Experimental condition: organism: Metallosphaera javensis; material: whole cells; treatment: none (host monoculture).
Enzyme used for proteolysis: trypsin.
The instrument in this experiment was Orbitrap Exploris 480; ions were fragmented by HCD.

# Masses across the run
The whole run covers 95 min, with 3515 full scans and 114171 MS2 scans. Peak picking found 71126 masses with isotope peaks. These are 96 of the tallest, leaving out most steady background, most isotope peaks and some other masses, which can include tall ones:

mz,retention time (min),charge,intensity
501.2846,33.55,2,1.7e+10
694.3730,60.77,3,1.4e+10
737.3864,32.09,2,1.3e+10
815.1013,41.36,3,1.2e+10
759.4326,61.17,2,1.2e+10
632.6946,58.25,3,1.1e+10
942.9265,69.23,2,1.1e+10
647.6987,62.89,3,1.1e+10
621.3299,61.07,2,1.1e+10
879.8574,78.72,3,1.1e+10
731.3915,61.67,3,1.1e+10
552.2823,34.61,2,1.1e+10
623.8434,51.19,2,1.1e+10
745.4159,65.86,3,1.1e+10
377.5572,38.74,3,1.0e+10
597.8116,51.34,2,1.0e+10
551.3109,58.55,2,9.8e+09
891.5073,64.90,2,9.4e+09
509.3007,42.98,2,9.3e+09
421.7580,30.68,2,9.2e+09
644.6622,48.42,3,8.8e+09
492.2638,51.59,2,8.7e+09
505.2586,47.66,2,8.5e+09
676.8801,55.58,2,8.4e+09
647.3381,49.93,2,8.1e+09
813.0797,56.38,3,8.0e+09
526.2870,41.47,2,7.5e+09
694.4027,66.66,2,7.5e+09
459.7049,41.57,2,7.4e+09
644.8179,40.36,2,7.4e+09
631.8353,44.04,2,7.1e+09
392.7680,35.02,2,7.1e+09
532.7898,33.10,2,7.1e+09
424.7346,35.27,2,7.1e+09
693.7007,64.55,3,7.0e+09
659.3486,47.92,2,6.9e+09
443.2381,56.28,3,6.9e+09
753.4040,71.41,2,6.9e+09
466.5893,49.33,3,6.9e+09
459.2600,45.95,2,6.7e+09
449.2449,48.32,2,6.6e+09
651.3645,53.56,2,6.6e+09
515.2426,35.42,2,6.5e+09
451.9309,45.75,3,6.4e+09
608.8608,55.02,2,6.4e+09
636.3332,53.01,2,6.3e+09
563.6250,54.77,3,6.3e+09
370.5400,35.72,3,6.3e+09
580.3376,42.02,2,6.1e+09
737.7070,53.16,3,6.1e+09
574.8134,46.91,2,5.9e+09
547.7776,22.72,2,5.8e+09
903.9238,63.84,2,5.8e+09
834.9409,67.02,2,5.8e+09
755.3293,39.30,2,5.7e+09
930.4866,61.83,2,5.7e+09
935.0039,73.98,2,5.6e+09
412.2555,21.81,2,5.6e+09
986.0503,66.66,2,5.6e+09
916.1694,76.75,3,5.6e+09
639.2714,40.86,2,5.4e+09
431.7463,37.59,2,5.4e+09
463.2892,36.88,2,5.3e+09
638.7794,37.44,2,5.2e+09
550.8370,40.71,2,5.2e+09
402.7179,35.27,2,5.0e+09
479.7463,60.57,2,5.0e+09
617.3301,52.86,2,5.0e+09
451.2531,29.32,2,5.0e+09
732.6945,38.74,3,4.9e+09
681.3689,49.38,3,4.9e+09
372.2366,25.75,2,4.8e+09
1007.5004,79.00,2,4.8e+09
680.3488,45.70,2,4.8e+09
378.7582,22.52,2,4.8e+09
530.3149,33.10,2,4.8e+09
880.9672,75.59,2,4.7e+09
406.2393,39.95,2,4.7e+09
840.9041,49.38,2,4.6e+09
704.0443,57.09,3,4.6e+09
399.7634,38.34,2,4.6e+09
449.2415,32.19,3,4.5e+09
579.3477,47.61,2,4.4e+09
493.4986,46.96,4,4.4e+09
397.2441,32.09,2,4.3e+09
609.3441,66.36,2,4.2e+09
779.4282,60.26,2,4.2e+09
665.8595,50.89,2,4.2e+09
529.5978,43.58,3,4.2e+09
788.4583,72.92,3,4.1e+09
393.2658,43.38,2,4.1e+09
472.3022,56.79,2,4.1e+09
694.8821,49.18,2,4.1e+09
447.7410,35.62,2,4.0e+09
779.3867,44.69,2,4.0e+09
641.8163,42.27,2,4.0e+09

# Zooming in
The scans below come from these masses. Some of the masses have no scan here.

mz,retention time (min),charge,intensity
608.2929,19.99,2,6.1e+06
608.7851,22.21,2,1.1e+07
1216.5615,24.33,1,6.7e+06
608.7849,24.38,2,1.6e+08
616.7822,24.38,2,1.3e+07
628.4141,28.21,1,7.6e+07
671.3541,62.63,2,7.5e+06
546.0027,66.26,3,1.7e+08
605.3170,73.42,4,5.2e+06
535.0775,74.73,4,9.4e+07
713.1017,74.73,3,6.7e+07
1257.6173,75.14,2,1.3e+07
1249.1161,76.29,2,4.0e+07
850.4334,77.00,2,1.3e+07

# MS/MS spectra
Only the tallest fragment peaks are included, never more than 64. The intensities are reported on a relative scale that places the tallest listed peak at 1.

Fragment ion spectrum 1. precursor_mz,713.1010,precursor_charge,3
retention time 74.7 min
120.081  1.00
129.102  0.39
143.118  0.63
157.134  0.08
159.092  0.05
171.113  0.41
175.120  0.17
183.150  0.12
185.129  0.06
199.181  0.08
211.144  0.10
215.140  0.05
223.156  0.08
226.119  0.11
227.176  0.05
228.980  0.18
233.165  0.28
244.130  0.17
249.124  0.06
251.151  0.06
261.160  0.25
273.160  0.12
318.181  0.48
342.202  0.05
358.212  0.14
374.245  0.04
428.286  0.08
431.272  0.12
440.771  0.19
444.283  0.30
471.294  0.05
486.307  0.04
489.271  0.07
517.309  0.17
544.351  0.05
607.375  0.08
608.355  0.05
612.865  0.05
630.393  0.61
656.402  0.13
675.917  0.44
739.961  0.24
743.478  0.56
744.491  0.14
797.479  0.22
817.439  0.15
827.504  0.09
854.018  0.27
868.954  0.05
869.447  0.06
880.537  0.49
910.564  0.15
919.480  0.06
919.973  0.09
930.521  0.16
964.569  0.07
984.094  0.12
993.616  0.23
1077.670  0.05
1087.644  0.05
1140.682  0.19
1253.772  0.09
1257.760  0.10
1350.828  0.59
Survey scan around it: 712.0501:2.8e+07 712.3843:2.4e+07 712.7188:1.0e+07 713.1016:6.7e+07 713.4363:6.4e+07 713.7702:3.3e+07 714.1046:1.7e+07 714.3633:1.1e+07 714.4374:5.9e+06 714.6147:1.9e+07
Peptide: AVFLLDKPLFLHILTQLR (near certain)
Annotated peaks:
m/z 120.08: imm F
m/z 143.12: a2
m/z 171.11: b2
m/z 175.12: y1
m/z 183.15: internal PL-28
m/z 199.18: internal LL-28
m/z 211.14: internal PL
m/z 215.14: internal LT
m/z 223.16: internal LH-28
m/z 227.18: internal LL
m/z 233.17: internal FL-28
m/z 244.13: internal DK
m/z 251.15: internal LH
m/z 261.16: internal FL
m/z 318.18: b3
m/z 342.20: internal LLD
m/z 358.21: internal PLF
m/z 374.25: internal FLL
m/z 440.77: y7^2
m/z 471.29: internal PLFL
m/z 486.31: internal KPLF
m/z 489.27: internal FLLD
m/z 517.31: y4
m/z 544.35: b5
m/z 607.38: y15^3
m/z 608.36: internal PLFLH
m/z 630.39: y5
m/z 656.40: y16^3
m/z 675.92: y11^2
m/z 739.96: y12^2
m/z 743.48: y6
m/z 797.48: y13^2
m/z 854.02: y14^2
m/z 880.54: y7
m/z 910.56: y15^2
m/z 984.09: y16^2
m/z 993.62: y8
m/z 1140.68: y9
m/z 1253.77: y10
m/z 1257.76: b11
m/z 1350.83: y11

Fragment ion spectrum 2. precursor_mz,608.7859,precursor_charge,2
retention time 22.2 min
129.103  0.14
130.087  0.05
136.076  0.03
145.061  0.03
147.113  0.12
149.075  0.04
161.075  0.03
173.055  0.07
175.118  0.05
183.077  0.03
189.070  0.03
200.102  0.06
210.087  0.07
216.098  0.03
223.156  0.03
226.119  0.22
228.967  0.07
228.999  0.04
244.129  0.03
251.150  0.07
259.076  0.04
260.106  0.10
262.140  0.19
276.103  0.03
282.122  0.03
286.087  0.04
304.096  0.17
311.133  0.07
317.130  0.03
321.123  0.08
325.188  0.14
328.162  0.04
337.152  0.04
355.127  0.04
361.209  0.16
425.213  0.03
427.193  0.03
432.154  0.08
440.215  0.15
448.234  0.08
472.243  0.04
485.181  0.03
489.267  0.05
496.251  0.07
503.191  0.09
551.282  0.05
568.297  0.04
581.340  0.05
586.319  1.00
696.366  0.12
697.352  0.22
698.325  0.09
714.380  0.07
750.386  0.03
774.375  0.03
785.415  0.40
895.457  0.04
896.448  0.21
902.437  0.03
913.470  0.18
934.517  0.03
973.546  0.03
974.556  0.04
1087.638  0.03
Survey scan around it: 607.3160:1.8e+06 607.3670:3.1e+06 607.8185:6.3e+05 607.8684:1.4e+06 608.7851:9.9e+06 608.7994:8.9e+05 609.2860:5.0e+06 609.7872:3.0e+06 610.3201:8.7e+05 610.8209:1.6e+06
Peptide: N[Deamidated]GMQAQPQVDK (near certain)
Annotated peaks:
m/z 129.10: y1-18
m/z 130.09: y1-17
m/z 145.06: a2
m/z 147.11: y1
m/z 161.08: internal GM-28
m/z 173.06: b2
m/z 189.07: internal GM
m/z 200.10: internal QA
m/z 226.12: internal QP
m/z 244.13: y2-18
m/z 260.11: internal MQ
m/z 262.14: y2
m/z 276.10: a3
m/z 286.09: b3-18
m/z 304.10: b3
m/z 317.13: internal GMQ
m/z 325.19: internal PQV
m/z 328.16: internal QAQ
m/z 361.21: y3
m/z 425.21: internal QAQP
m/z 432.15: b4
m/z 440.22: internal PQVD
m/z 448.23: y8-18^2
m/z 472.24: y4-17
m/z 485.18: b5-18
m/z 489.27: y4
m/z 503.19: b5
m/z 586.32: y5
m/z 696.37: y6-18
m/z 697.35: y6-17
m/z 714.38: y6
m/z 785.42: y7
m/z 895.46: y8-18
m/z 896.45: y8-17
m/z 913.47: y8

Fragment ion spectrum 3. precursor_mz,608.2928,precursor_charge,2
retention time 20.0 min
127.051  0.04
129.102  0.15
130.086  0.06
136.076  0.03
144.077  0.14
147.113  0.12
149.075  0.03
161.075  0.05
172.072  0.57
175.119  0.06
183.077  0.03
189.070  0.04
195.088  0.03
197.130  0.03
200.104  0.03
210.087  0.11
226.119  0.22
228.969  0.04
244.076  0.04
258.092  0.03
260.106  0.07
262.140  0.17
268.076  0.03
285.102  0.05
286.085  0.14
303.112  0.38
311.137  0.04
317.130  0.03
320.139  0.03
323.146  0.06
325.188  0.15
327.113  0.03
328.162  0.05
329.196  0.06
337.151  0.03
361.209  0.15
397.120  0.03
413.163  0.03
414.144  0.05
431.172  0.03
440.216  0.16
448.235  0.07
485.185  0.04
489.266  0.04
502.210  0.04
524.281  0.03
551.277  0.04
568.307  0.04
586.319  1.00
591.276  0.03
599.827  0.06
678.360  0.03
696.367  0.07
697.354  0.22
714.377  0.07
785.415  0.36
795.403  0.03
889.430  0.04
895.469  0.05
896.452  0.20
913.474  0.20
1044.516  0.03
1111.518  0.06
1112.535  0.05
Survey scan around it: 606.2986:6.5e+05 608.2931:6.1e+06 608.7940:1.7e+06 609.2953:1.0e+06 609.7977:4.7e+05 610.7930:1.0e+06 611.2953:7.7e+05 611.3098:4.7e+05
Compared with scan 2, the neutral mass is about 0.99 Da lighter. The peaks in common include that scan's y1, y2, y3, y4, y5, y6, y7 and y8. Moved by the same mass: that scan's b2 to 172.07, b3 to 303.11, b4 to 431.17, b5 to 502.21.
Peptide: NGMQAQPQVDK (near certain)
Annotated peaks:
m/z 129.10: y1-18
m/z 130.09: y1-17
m/z 144.08: a2
m/z 147.11: y1
m/z 161.08: internal GM-28
m/z 172.07: b2
m/z 189.07: internal GM
m/z 200.10: internal QA
m/z 226.12: internal QP
m/z 260.11: internal MQ
m/z 262.14: y2
m/z 285.10: b3-18
m/z 286.09: b3-17
m/z 303.11: b3
m/z 317.13: internal GMQ
m/z 325.19: internal PQV
m/z 328.16: internal QAQ
m/z 361.21: y3
m/z 413.16: b4-18
m/z 414.14: b4-17
m/z 431.17: b4
m/z 440.22: internal PQVD
m/z 448.24: y8-18^2
m/z 485.19: b5-17
m/z 489.27: y4
m/z 502.21: b5
m/z 551.28: y10^2
m/z 568.31: y5-18
m/z 586.32: y5
m/z 696.37: y6-18
m/z 697.35: y6-17
m/z 714.38: y6
m/z 785.42: y7
m/z 895.47: y8-18
m/z 896.45: y8-17
m/z 913.47: y8
m/z 1044.52: y9

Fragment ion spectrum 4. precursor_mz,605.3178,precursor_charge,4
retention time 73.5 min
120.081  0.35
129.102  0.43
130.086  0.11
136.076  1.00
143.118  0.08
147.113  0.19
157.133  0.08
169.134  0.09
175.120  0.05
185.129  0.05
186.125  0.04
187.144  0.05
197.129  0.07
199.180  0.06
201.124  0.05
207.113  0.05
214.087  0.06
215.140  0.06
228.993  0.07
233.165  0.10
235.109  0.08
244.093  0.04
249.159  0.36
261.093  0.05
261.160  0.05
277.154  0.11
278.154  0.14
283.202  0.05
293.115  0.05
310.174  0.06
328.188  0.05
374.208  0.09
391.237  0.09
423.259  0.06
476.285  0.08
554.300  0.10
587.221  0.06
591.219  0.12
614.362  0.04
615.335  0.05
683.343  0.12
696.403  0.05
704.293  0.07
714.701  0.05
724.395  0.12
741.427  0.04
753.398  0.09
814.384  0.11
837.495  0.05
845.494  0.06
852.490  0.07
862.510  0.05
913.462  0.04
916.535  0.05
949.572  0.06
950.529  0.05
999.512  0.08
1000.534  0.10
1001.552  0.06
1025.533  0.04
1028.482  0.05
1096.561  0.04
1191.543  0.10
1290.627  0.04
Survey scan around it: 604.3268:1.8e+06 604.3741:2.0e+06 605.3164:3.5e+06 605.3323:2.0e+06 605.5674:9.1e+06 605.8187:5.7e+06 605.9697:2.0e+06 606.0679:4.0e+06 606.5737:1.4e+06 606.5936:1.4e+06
Peptide: YILDREPIKVYDVMEYLMK (near certain)
Annotated peaks:
m/z 129.10: y1-18
m/z 130.09: y1-17
m/z 136.08: imm Y
m/z 147.11: y1
m/z 249.16: a2
m/z 261.09: internal ME
m/z 277.15: b2
m/z 278.15: y2
m/z 293.12: internal EY
m/z 374.21: y3-17
m/z 391.24: y3
m/z 554.30: y4
m/z 614.36: b10^2
m/z 683.34: y5
m/z 714.70: y17^3
m/z 753.40: b12^2
m/z 814.38: y6
m/z 913.46: y7
m/z 1000.53: b8
m/z 1028.48: y8
m/z 1191.54: y9
m/z 1290.63: y10

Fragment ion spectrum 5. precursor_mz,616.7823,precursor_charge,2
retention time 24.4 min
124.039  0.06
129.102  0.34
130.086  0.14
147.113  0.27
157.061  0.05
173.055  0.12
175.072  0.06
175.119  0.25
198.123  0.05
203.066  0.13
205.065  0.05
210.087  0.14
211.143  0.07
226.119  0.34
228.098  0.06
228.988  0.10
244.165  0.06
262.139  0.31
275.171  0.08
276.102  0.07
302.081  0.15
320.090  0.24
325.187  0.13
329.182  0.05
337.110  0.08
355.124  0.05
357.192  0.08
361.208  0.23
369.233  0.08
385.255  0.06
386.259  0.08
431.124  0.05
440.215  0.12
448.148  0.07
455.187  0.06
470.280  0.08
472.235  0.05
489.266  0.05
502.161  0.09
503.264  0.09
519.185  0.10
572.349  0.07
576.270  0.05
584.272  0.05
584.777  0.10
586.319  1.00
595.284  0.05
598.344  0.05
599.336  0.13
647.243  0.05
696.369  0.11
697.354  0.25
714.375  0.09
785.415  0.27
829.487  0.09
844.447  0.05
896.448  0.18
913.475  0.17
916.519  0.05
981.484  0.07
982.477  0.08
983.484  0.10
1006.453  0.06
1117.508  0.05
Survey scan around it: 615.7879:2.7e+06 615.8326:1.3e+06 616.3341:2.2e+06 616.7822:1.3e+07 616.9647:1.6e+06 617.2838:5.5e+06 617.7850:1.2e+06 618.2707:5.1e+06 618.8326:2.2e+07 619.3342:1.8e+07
Against scan 2, this peptide measures about 15.99 Da heavier. Recurring here: scan 2's y1, y2, y3, y4, y5, y6, y7 and y8. Shifted by that mass: scan 2's b3 to 320.09, b4 to 448.15, b5 to 519.19.
Peptide: N[Deamidated]GM[Oxidation]QAQPQVDK (near certain)
Annotated peaks:
m/z 129.10: y1-18
m/z 130.09: y1-17
m/z 147.11: y1
m/z 173.06: b2
m/z 198.12: internal QP-28
m/z 205.07: internal GM[Oxidation]
m/z 226.12: internal QP
m/z 262.14: y2
m/z 276.10: internal M[Oxidation]Q
m/z 302.08: b3-18
m/z 320.09: b3
m/z 325.19: internal PQV
m/z 361.21: y3
m/z 431.12: b4-17
m/z 440.22: internal PQVD
m/z 448.15: b4
m/z 455.19: b5-64
m/z 472.24: y4-17
m/z 489.27: y4
m/z 502.16: b5-17
m/z 519.19: b5
m/z 586.32: y5
m/z 647.24: b6
m/z 696.37: y6-18
m/z 697.35: y6-17
m/z 714.38: y6
m/z 785.42: y7
m/z 896.45: y8-17
m/z 913.48: y8

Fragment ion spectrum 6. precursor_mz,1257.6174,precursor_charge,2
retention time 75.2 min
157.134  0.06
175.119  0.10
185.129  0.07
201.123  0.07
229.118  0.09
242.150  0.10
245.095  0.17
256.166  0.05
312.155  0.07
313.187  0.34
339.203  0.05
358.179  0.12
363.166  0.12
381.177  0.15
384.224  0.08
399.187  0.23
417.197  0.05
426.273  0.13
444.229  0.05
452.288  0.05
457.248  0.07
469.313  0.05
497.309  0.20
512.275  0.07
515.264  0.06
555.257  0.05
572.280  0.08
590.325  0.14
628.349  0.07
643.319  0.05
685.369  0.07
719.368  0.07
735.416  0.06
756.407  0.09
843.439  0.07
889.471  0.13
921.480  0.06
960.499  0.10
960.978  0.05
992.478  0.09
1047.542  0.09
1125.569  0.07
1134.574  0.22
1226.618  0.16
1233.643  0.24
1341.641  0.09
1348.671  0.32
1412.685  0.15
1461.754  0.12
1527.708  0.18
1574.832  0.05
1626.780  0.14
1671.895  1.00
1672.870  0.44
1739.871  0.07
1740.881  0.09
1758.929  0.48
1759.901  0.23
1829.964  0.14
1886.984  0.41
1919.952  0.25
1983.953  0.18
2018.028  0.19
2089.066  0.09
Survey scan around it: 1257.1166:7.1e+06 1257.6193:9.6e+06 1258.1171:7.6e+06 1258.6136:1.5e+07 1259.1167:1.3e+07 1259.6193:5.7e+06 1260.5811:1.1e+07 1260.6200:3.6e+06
Peptide: EVTSIPM[Oxidation]IVDADTGFGEAINVYR at M+1 (very likely); EVTSIP[Oxidation]MIVDADTGFGEAINVYR at M+1 (long shot)
Positional isomers that this scan does not fully resolve.
Annotated peaks (top candidate):
m/z 175.12: y1
m/z 201.12: a2
m/z 229.12: b2
m/z 312.16: b3-18
m/z 358.18: internal IPM[Oxidation]
m/z 363.17: internal TGFG
m/z 399.19: b4-18
m/z 417.20: b4
m/z 457.25: internal PM[Oxidation]IV
m/z 512.28: b5-18
m/z 572.28: internal PM[Oxidation]IVD
m/z 735.42: y6
m/z 921.48: y8
m/z 992.48: y18^2
m/z 1125.57: y10
m/z 1226.62: y11
m/z 1341.64: y12
m/z 1412.69: y13
m/z 1527.71: y14
m/z 1626.78: y15
m/z 1739.87: y16
m/z 1740.88: y16 iso1
m/z 1919.95: y18-64
m/z 1983.95: y18

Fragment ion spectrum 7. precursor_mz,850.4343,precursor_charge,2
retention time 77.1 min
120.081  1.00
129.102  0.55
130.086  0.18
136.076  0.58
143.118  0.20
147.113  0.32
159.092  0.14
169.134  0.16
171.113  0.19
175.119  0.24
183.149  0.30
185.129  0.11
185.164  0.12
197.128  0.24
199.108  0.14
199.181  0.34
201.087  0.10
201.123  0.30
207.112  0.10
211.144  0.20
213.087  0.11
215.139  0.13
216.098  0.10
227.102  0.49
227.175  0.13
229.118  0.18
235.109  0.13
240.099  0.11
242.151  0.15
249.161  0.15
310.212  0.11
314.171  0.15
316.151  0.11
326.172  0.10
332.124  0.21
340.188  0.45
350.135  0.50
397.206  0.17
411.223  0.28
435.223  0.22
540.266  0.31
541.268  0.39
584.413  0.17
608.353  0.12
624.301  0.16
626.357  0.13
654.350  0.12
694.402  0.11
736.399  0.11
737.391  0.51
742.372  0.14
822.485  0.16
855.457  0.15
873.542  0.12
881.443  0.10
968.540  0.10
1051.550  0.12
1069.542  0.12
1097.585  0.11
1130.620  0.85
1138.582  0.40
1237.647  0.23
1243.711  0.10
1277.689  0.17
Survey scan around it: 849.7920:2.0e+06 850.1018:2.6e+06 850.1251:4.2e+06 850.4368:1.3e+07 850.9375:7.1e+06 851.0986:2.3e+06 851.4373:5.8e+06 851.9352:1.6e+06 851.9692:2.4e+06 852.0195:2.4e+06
Peptide: FSDIVSELDMFGIVK (near certain)
Annotated peaks:
m/z 120.08: imm F
m/z 129.10: y1-18
m/z 130.09: y1-17
m/z 147.11: y1
m/z 207.11: a2
m/z 235.11: b2
m/z 316.15: internal SDI
m/z 332.12: b3-18
m/z 350.14: b3
m/z 694.40: y6
m/z 1051.55: y9
m/z 1138.58: y10
m/z 1237.65: y11

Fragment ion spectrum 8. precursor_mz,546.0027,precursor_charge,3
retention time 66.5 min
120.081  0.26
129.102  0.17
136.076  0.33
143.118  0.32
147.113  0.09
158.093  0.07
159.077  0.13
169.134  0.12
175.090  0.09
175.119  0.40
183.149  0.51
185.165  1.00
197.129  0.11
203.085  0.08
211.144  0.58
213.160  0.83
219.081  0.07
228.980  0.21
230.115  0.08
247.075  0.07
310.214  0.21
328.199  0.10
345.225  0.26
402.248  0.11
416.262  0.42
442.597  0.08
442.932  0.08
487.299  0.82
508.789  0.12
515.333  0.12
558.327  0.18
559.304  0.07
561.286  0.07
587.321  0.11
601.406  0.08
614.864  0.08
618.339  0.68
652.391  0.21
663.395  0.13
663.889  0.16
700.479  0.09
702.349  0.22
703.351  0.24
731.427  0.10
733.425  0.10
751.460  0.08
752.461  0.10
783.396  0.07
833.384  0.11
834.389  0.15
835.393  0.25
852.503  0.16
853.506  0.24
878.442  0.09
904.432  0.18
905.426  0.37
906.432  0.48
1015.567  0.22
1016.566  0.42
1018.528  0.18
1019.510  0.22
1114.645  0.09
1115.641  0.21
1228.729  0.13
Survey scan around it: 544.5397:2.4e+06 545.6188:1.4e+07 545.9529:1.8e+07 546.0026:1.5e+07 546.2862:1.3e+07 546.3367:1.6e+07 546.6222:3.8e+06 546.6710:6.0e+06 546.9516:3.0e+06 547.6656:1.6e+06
Peptide: VIVPLVYTVHLLNR (near certain)
Annotated peaks:
m/z 136.08: imm Y
m/z 158.09: y1-17
m/z 175.12: y1
m/z 185.17: a2
m/z 213.16: b2
m/z 310.21: internal IVP
m/z 402.25: y3
m/z 515.33: y4
m/z 652.39: y5
m/z 751.46: y6
m/z 852.50: y7
m/z 1015.57: y8
m/z 1114.65: y9

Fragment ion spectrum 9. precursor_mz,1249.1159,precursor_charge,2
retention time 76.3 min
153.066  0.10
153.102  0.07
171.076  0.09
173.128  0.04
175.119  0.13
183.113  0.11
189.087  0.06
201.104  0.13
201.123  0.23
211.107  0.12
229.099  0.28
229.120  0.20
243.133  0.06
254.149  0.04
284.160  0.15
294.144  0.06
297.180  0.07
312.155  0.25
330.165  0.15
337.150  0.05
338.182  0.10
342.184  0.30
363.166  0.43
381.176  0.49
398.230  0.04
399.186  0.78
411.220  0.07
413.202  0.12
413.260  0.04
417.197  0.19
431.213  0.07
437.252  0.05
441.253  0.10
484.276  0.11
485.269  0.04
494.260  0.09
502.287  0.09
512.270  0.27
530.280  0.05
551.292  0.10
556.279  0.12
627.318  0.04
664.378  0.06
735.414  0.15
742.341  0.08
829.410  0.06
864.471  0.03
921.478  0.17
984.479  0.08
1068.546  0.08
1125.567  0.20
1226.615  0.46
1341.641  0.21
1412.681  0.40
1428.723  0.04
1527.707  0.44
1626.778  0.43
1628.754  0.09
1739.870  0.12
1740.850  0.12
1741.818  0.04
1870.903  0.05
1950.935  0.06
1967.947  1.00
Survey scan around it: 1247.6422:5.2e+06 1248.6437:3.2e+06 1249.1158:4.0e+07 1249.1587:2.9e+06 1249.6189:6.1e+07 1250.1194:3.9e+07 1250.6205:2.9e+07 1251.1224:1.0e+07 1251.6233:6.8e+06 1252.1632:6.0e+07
Peptide: EVTSIPMIVDADTGFGEAINVYR (near certain)
Annotated peaks:
m/z 171.08: internal TS-18
m/z 175.12: y1
m/z 189.09: internal TS
m/z 201.10: internal PM-28
m/z 201.12: a2
m/z 211.11: b2-18
m/z 229.10: internal PM
m/z 229.12: b2
m/z 312.16: b3-18
m/z 330.17: b3
m/z 338.18: y2
m/z 342.18: internal IPM
m/z 363.17: internal TGFG
m/z 399.19: b4-18
m/z 417.20: b4
m/z 437.25: y3
m/z 441.25: internal PMIV
m/z 502.29: a5
m/z 512.27: b5-18
m/z 530.28: b5
m/z 551.29: y4
m/z 556.28: internal PMIVD
m/z 627.32: internal PMIVDA
m/z 664.38: y5
m/z 735.41: y6
m/z 921.48: y8
m/z 984.48: y18^2
m/z 1068.55: y9
m/z 1125.57: y10
m/z 1226.62: y11
m/z 1341.64: y12
m/z 1412.68: y13
m/z 1527.71: y14
m/z 1626.78: y15
m/z 1739.87: y16
m/z 1870.90: y17
m/z 1950.94: y18-17
m/z 1967.95: y18

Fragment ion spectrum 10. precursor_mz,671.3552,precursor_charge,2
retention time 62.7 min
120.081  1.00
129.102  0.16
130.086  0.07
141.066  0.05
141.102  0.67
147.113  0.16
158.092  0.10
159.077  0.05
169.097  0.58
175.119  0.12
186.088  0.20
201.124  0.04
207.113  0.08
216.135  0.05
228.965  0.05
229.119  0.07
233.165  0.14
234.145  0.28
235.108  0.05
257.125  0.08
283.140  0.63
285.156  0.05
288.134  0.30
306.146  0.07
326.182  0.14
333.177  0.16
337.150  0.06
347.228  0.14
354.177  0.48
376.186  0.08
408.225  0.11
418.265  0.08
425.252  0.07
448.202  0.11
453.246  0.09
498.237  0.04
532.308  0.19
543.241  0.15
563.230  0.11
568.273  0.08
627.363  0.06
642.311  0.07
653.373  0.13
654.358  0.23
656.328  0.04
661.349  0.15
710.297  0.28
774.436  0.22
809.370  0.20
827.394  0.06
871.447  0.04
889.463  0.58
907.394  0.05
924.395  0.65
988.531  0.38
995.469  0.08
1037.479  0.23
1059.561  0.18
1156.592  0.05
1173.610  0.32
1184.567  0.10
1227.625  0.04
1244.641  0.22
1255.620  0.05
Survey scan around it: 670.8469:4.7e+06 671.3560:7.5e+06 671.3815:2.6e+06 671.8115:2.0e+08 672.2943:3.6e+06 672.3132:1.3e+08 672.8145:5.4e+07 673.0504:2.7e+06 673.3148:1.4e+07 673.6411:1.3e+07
Peptide: PANAVDLENALSK (near certain)
Annotated peaks:
m/z 129.10: y1-18
m/z 130.09: y1-17
m/z 141.10: a2
m/z 147.11: y1
m/z 158.09: internal AN-28
m/z 169.10: b2
m/z 186.09: internal AN
m/z 201.12: internal LS
m/z 216.14: y2-18
m/z 229.12: internal DL
m/z 234.15: y2
m/z 257.13: internal ANA
m/z 283.14: b3
m/z 285.16: internal NAV
m/z 326.18: a4
m/z 337.15: b4-17
m/z 347.23: y3
m/z 354.18: b4
m/z 418.27: y4
m/z 425.25: a5
m/z 453.25: b5
m/z 532.31: y5
m/z 568.27: b6
m/z 661.35: y6
m/z 774.44: y7
m/z 871.45: y8-18
m/z 889.46: y8
m/z 988.53: y9
m/z 1059.56: y10
m/z 1156.59: y11-17
m/z 1173.61: y11
m/z 1227.63: y12-17
m/z 1244.64: y12

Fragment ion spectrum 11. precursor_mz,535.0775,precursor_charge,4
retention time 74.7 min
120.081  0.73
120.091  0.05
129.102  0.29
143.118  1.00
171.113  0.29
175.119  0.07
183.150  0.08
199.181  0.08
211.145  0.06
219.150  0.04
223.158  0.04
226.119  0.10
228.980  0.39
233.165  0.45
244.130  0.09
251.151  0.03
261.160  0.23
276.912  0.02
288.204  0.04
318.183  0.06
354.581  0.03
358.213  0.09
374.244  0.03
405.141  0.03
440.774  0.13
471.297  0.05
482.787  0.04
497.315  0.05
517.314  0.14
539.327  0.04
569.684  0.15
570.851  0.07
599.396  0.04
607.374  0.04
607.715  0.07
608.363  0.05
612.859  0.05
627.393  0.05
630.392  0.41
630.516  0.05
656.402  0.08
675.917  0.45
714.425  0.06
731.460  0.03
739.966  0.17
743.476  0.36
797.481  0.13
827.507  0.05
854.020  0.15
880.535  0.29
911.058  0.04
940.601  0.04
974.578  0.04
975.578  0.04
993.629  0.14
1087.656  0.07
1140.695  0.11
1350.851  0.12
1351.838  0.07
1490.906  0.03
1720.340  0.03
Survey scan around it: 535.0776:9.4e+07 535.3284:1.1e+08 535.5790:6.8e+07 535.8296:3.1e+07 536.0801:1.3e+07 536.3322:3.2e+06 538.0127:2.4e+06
The same neutral mass as scan 1, at another charge and at about the same time. The peaks in common include that scan's y8, y9, y11^2, y12^2, y13^2, y14^2, y15^3 and y16^3.
Peptide: AVFLLDKPLFLHILTQLR (near certain)
Annotated peaks:
m/z 120.08: imm F
m/z 143.12: a2
m/z 171.11: b2
m/z 175.12: y1
m/z 183.15: internal PL-28
m/z 211.15: internal PL
m/z 223.16: internal LH-28
m/z 233.17: internal FL-28
m/z 244.13: internal DK
m/z 251.15: internal LH
m/z 261.16: internal FL
m/z 288.20: y2
m/z 318.18: b3
m/z 358.21: internal PLF
m/z 374.24: internal FLL
m/z 440.77: y7^2
m/z 471.30: internal PLFL
m/z 497.32: y8^2
m/z 517.31: y4
m/z 569.68: y14^3
m/z 570.85: y9^2
m/z 607.37: y15^3
m/z 627.39: y10^2
m/z 630.39: y5
m/z 656.40: y16^3
m/z 675.92: y11^2
m/z 731.46: y12-17^2
m/z 739.97: y12^2
m/z 743.48: y6
m/z 797.48: y13^2
m/z 854.02: y14^2
m/z 880.54: y7
m/z 975.58: y16-17^2
m/z 993.63: y8
m/z 1140.70: y9

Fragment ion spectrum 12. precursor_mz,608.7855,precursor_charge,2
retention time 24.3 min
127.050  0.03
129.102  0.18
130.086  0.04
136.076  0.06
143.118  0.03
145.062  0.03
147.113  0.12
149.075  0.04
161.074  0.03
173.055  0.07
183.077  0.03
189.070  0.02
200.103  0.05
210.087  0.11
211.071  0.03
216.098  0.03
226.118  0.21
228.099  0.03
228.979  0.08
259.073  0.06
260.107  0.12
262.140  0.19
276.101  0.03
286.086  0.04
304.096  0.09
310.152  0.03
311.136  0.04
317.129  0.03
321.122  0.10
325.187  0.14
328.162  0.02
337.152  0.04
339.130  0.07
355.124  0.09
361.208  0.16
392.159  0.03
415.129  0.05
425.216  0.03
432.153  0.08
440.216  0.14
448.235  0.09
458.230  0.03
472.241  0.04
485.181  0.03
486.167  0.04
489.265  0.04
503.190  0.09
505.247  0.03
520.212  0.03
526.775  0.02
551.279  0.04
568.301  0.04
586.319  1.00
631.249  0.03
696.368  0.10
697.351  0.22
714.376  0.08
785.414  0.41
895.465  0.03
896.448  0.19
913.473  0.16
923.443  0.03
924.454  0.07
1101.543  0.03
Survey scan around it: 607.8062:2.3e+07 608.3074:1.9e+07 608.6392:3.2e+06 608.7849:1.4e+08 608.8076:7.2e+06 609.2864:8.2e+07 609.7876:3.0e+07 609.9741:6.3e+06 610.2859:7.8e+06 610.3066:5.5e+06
The same precursor as scan 2, but 2 min later. The peaks in common include scan 2's y1, y2, y3, y4, y5, y6, y7 and y8.
Peptide: N[Deamidated]GMQAQPQVDK (near certain)
Annotated peaks:
m/z 129.10: y1-18
m/z 130.09: y1-17
m/z 145.06: a2
m/z 147.11: y1
m/z 161.07: internal GM-28
m/z 173.06: b2
m/z 189.07: internal GM
m/z 200.10: internal QA
m/z 226.12: internal QP
m/z 260.11: internal MQ
m/z 262.14: y2
m/z 276.10: a3
m/z 286.09: b3-18
m/z 304.10: b3
m/z 317.13: internal GMQ
m/z 325.19: internal PQV
m/z 328.16: internal QAQ
m/z 361.21: y3
m/z 415.13: b4-17
m/z 425.22: internal QAQP
m/z 432.15: b4
m/z 440.22: internal PQVD
m/z 448.24: y8-18^2
m/z 472.24: y4-17
m/z 485.18: b5-18
m/z 486.17: b5-17
m/z 489.27: y4
m/z 503.19: b5
m/z 586.32: y5
m/z 631.25: b6
m/z 696.37: y6-18
m/z 697.35: y6-17
m/z 714.38: y6
m/z 785.41: y7
m/z 895.47: y8-18
m/z 896.45: y8-17
m/z 913.47: y8
m/z 1101.54: y10

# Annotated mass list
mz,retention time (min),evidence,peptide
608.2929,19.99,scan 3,NGMQAQPQVDK
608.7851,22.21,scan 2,N[Deamidated]GMQAQPQVDK
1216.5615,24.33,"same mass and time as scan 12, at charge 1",N[Deamidated]GMQAQPQVDK
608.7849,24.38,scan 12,N[Deamidated]GMQAQPQVDK
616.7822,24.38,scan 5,N[Deamidated]GM[Oxidation]QAQPQVDK
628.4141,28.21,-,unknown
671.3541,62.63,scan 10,PANAVDLENALSK
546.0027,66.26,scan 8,VIVPLVYTVHLLNR
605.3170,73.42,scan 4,YILDREPIKVYDVMEYLMK
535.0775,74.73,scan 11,AVFLLDKPLFLHILTQLR
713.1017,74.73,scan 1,AVFLLDKPLFLHILTQLR
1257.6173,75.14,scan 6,EVTSIPM[Oxidation]IVDADTGFGEAINVYR at M+1 (site uncertain)
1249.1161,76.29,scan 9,EVTSIPMIVDADTGFGEAINVYR
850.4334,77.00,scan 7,FSDIVSELDMFGIVK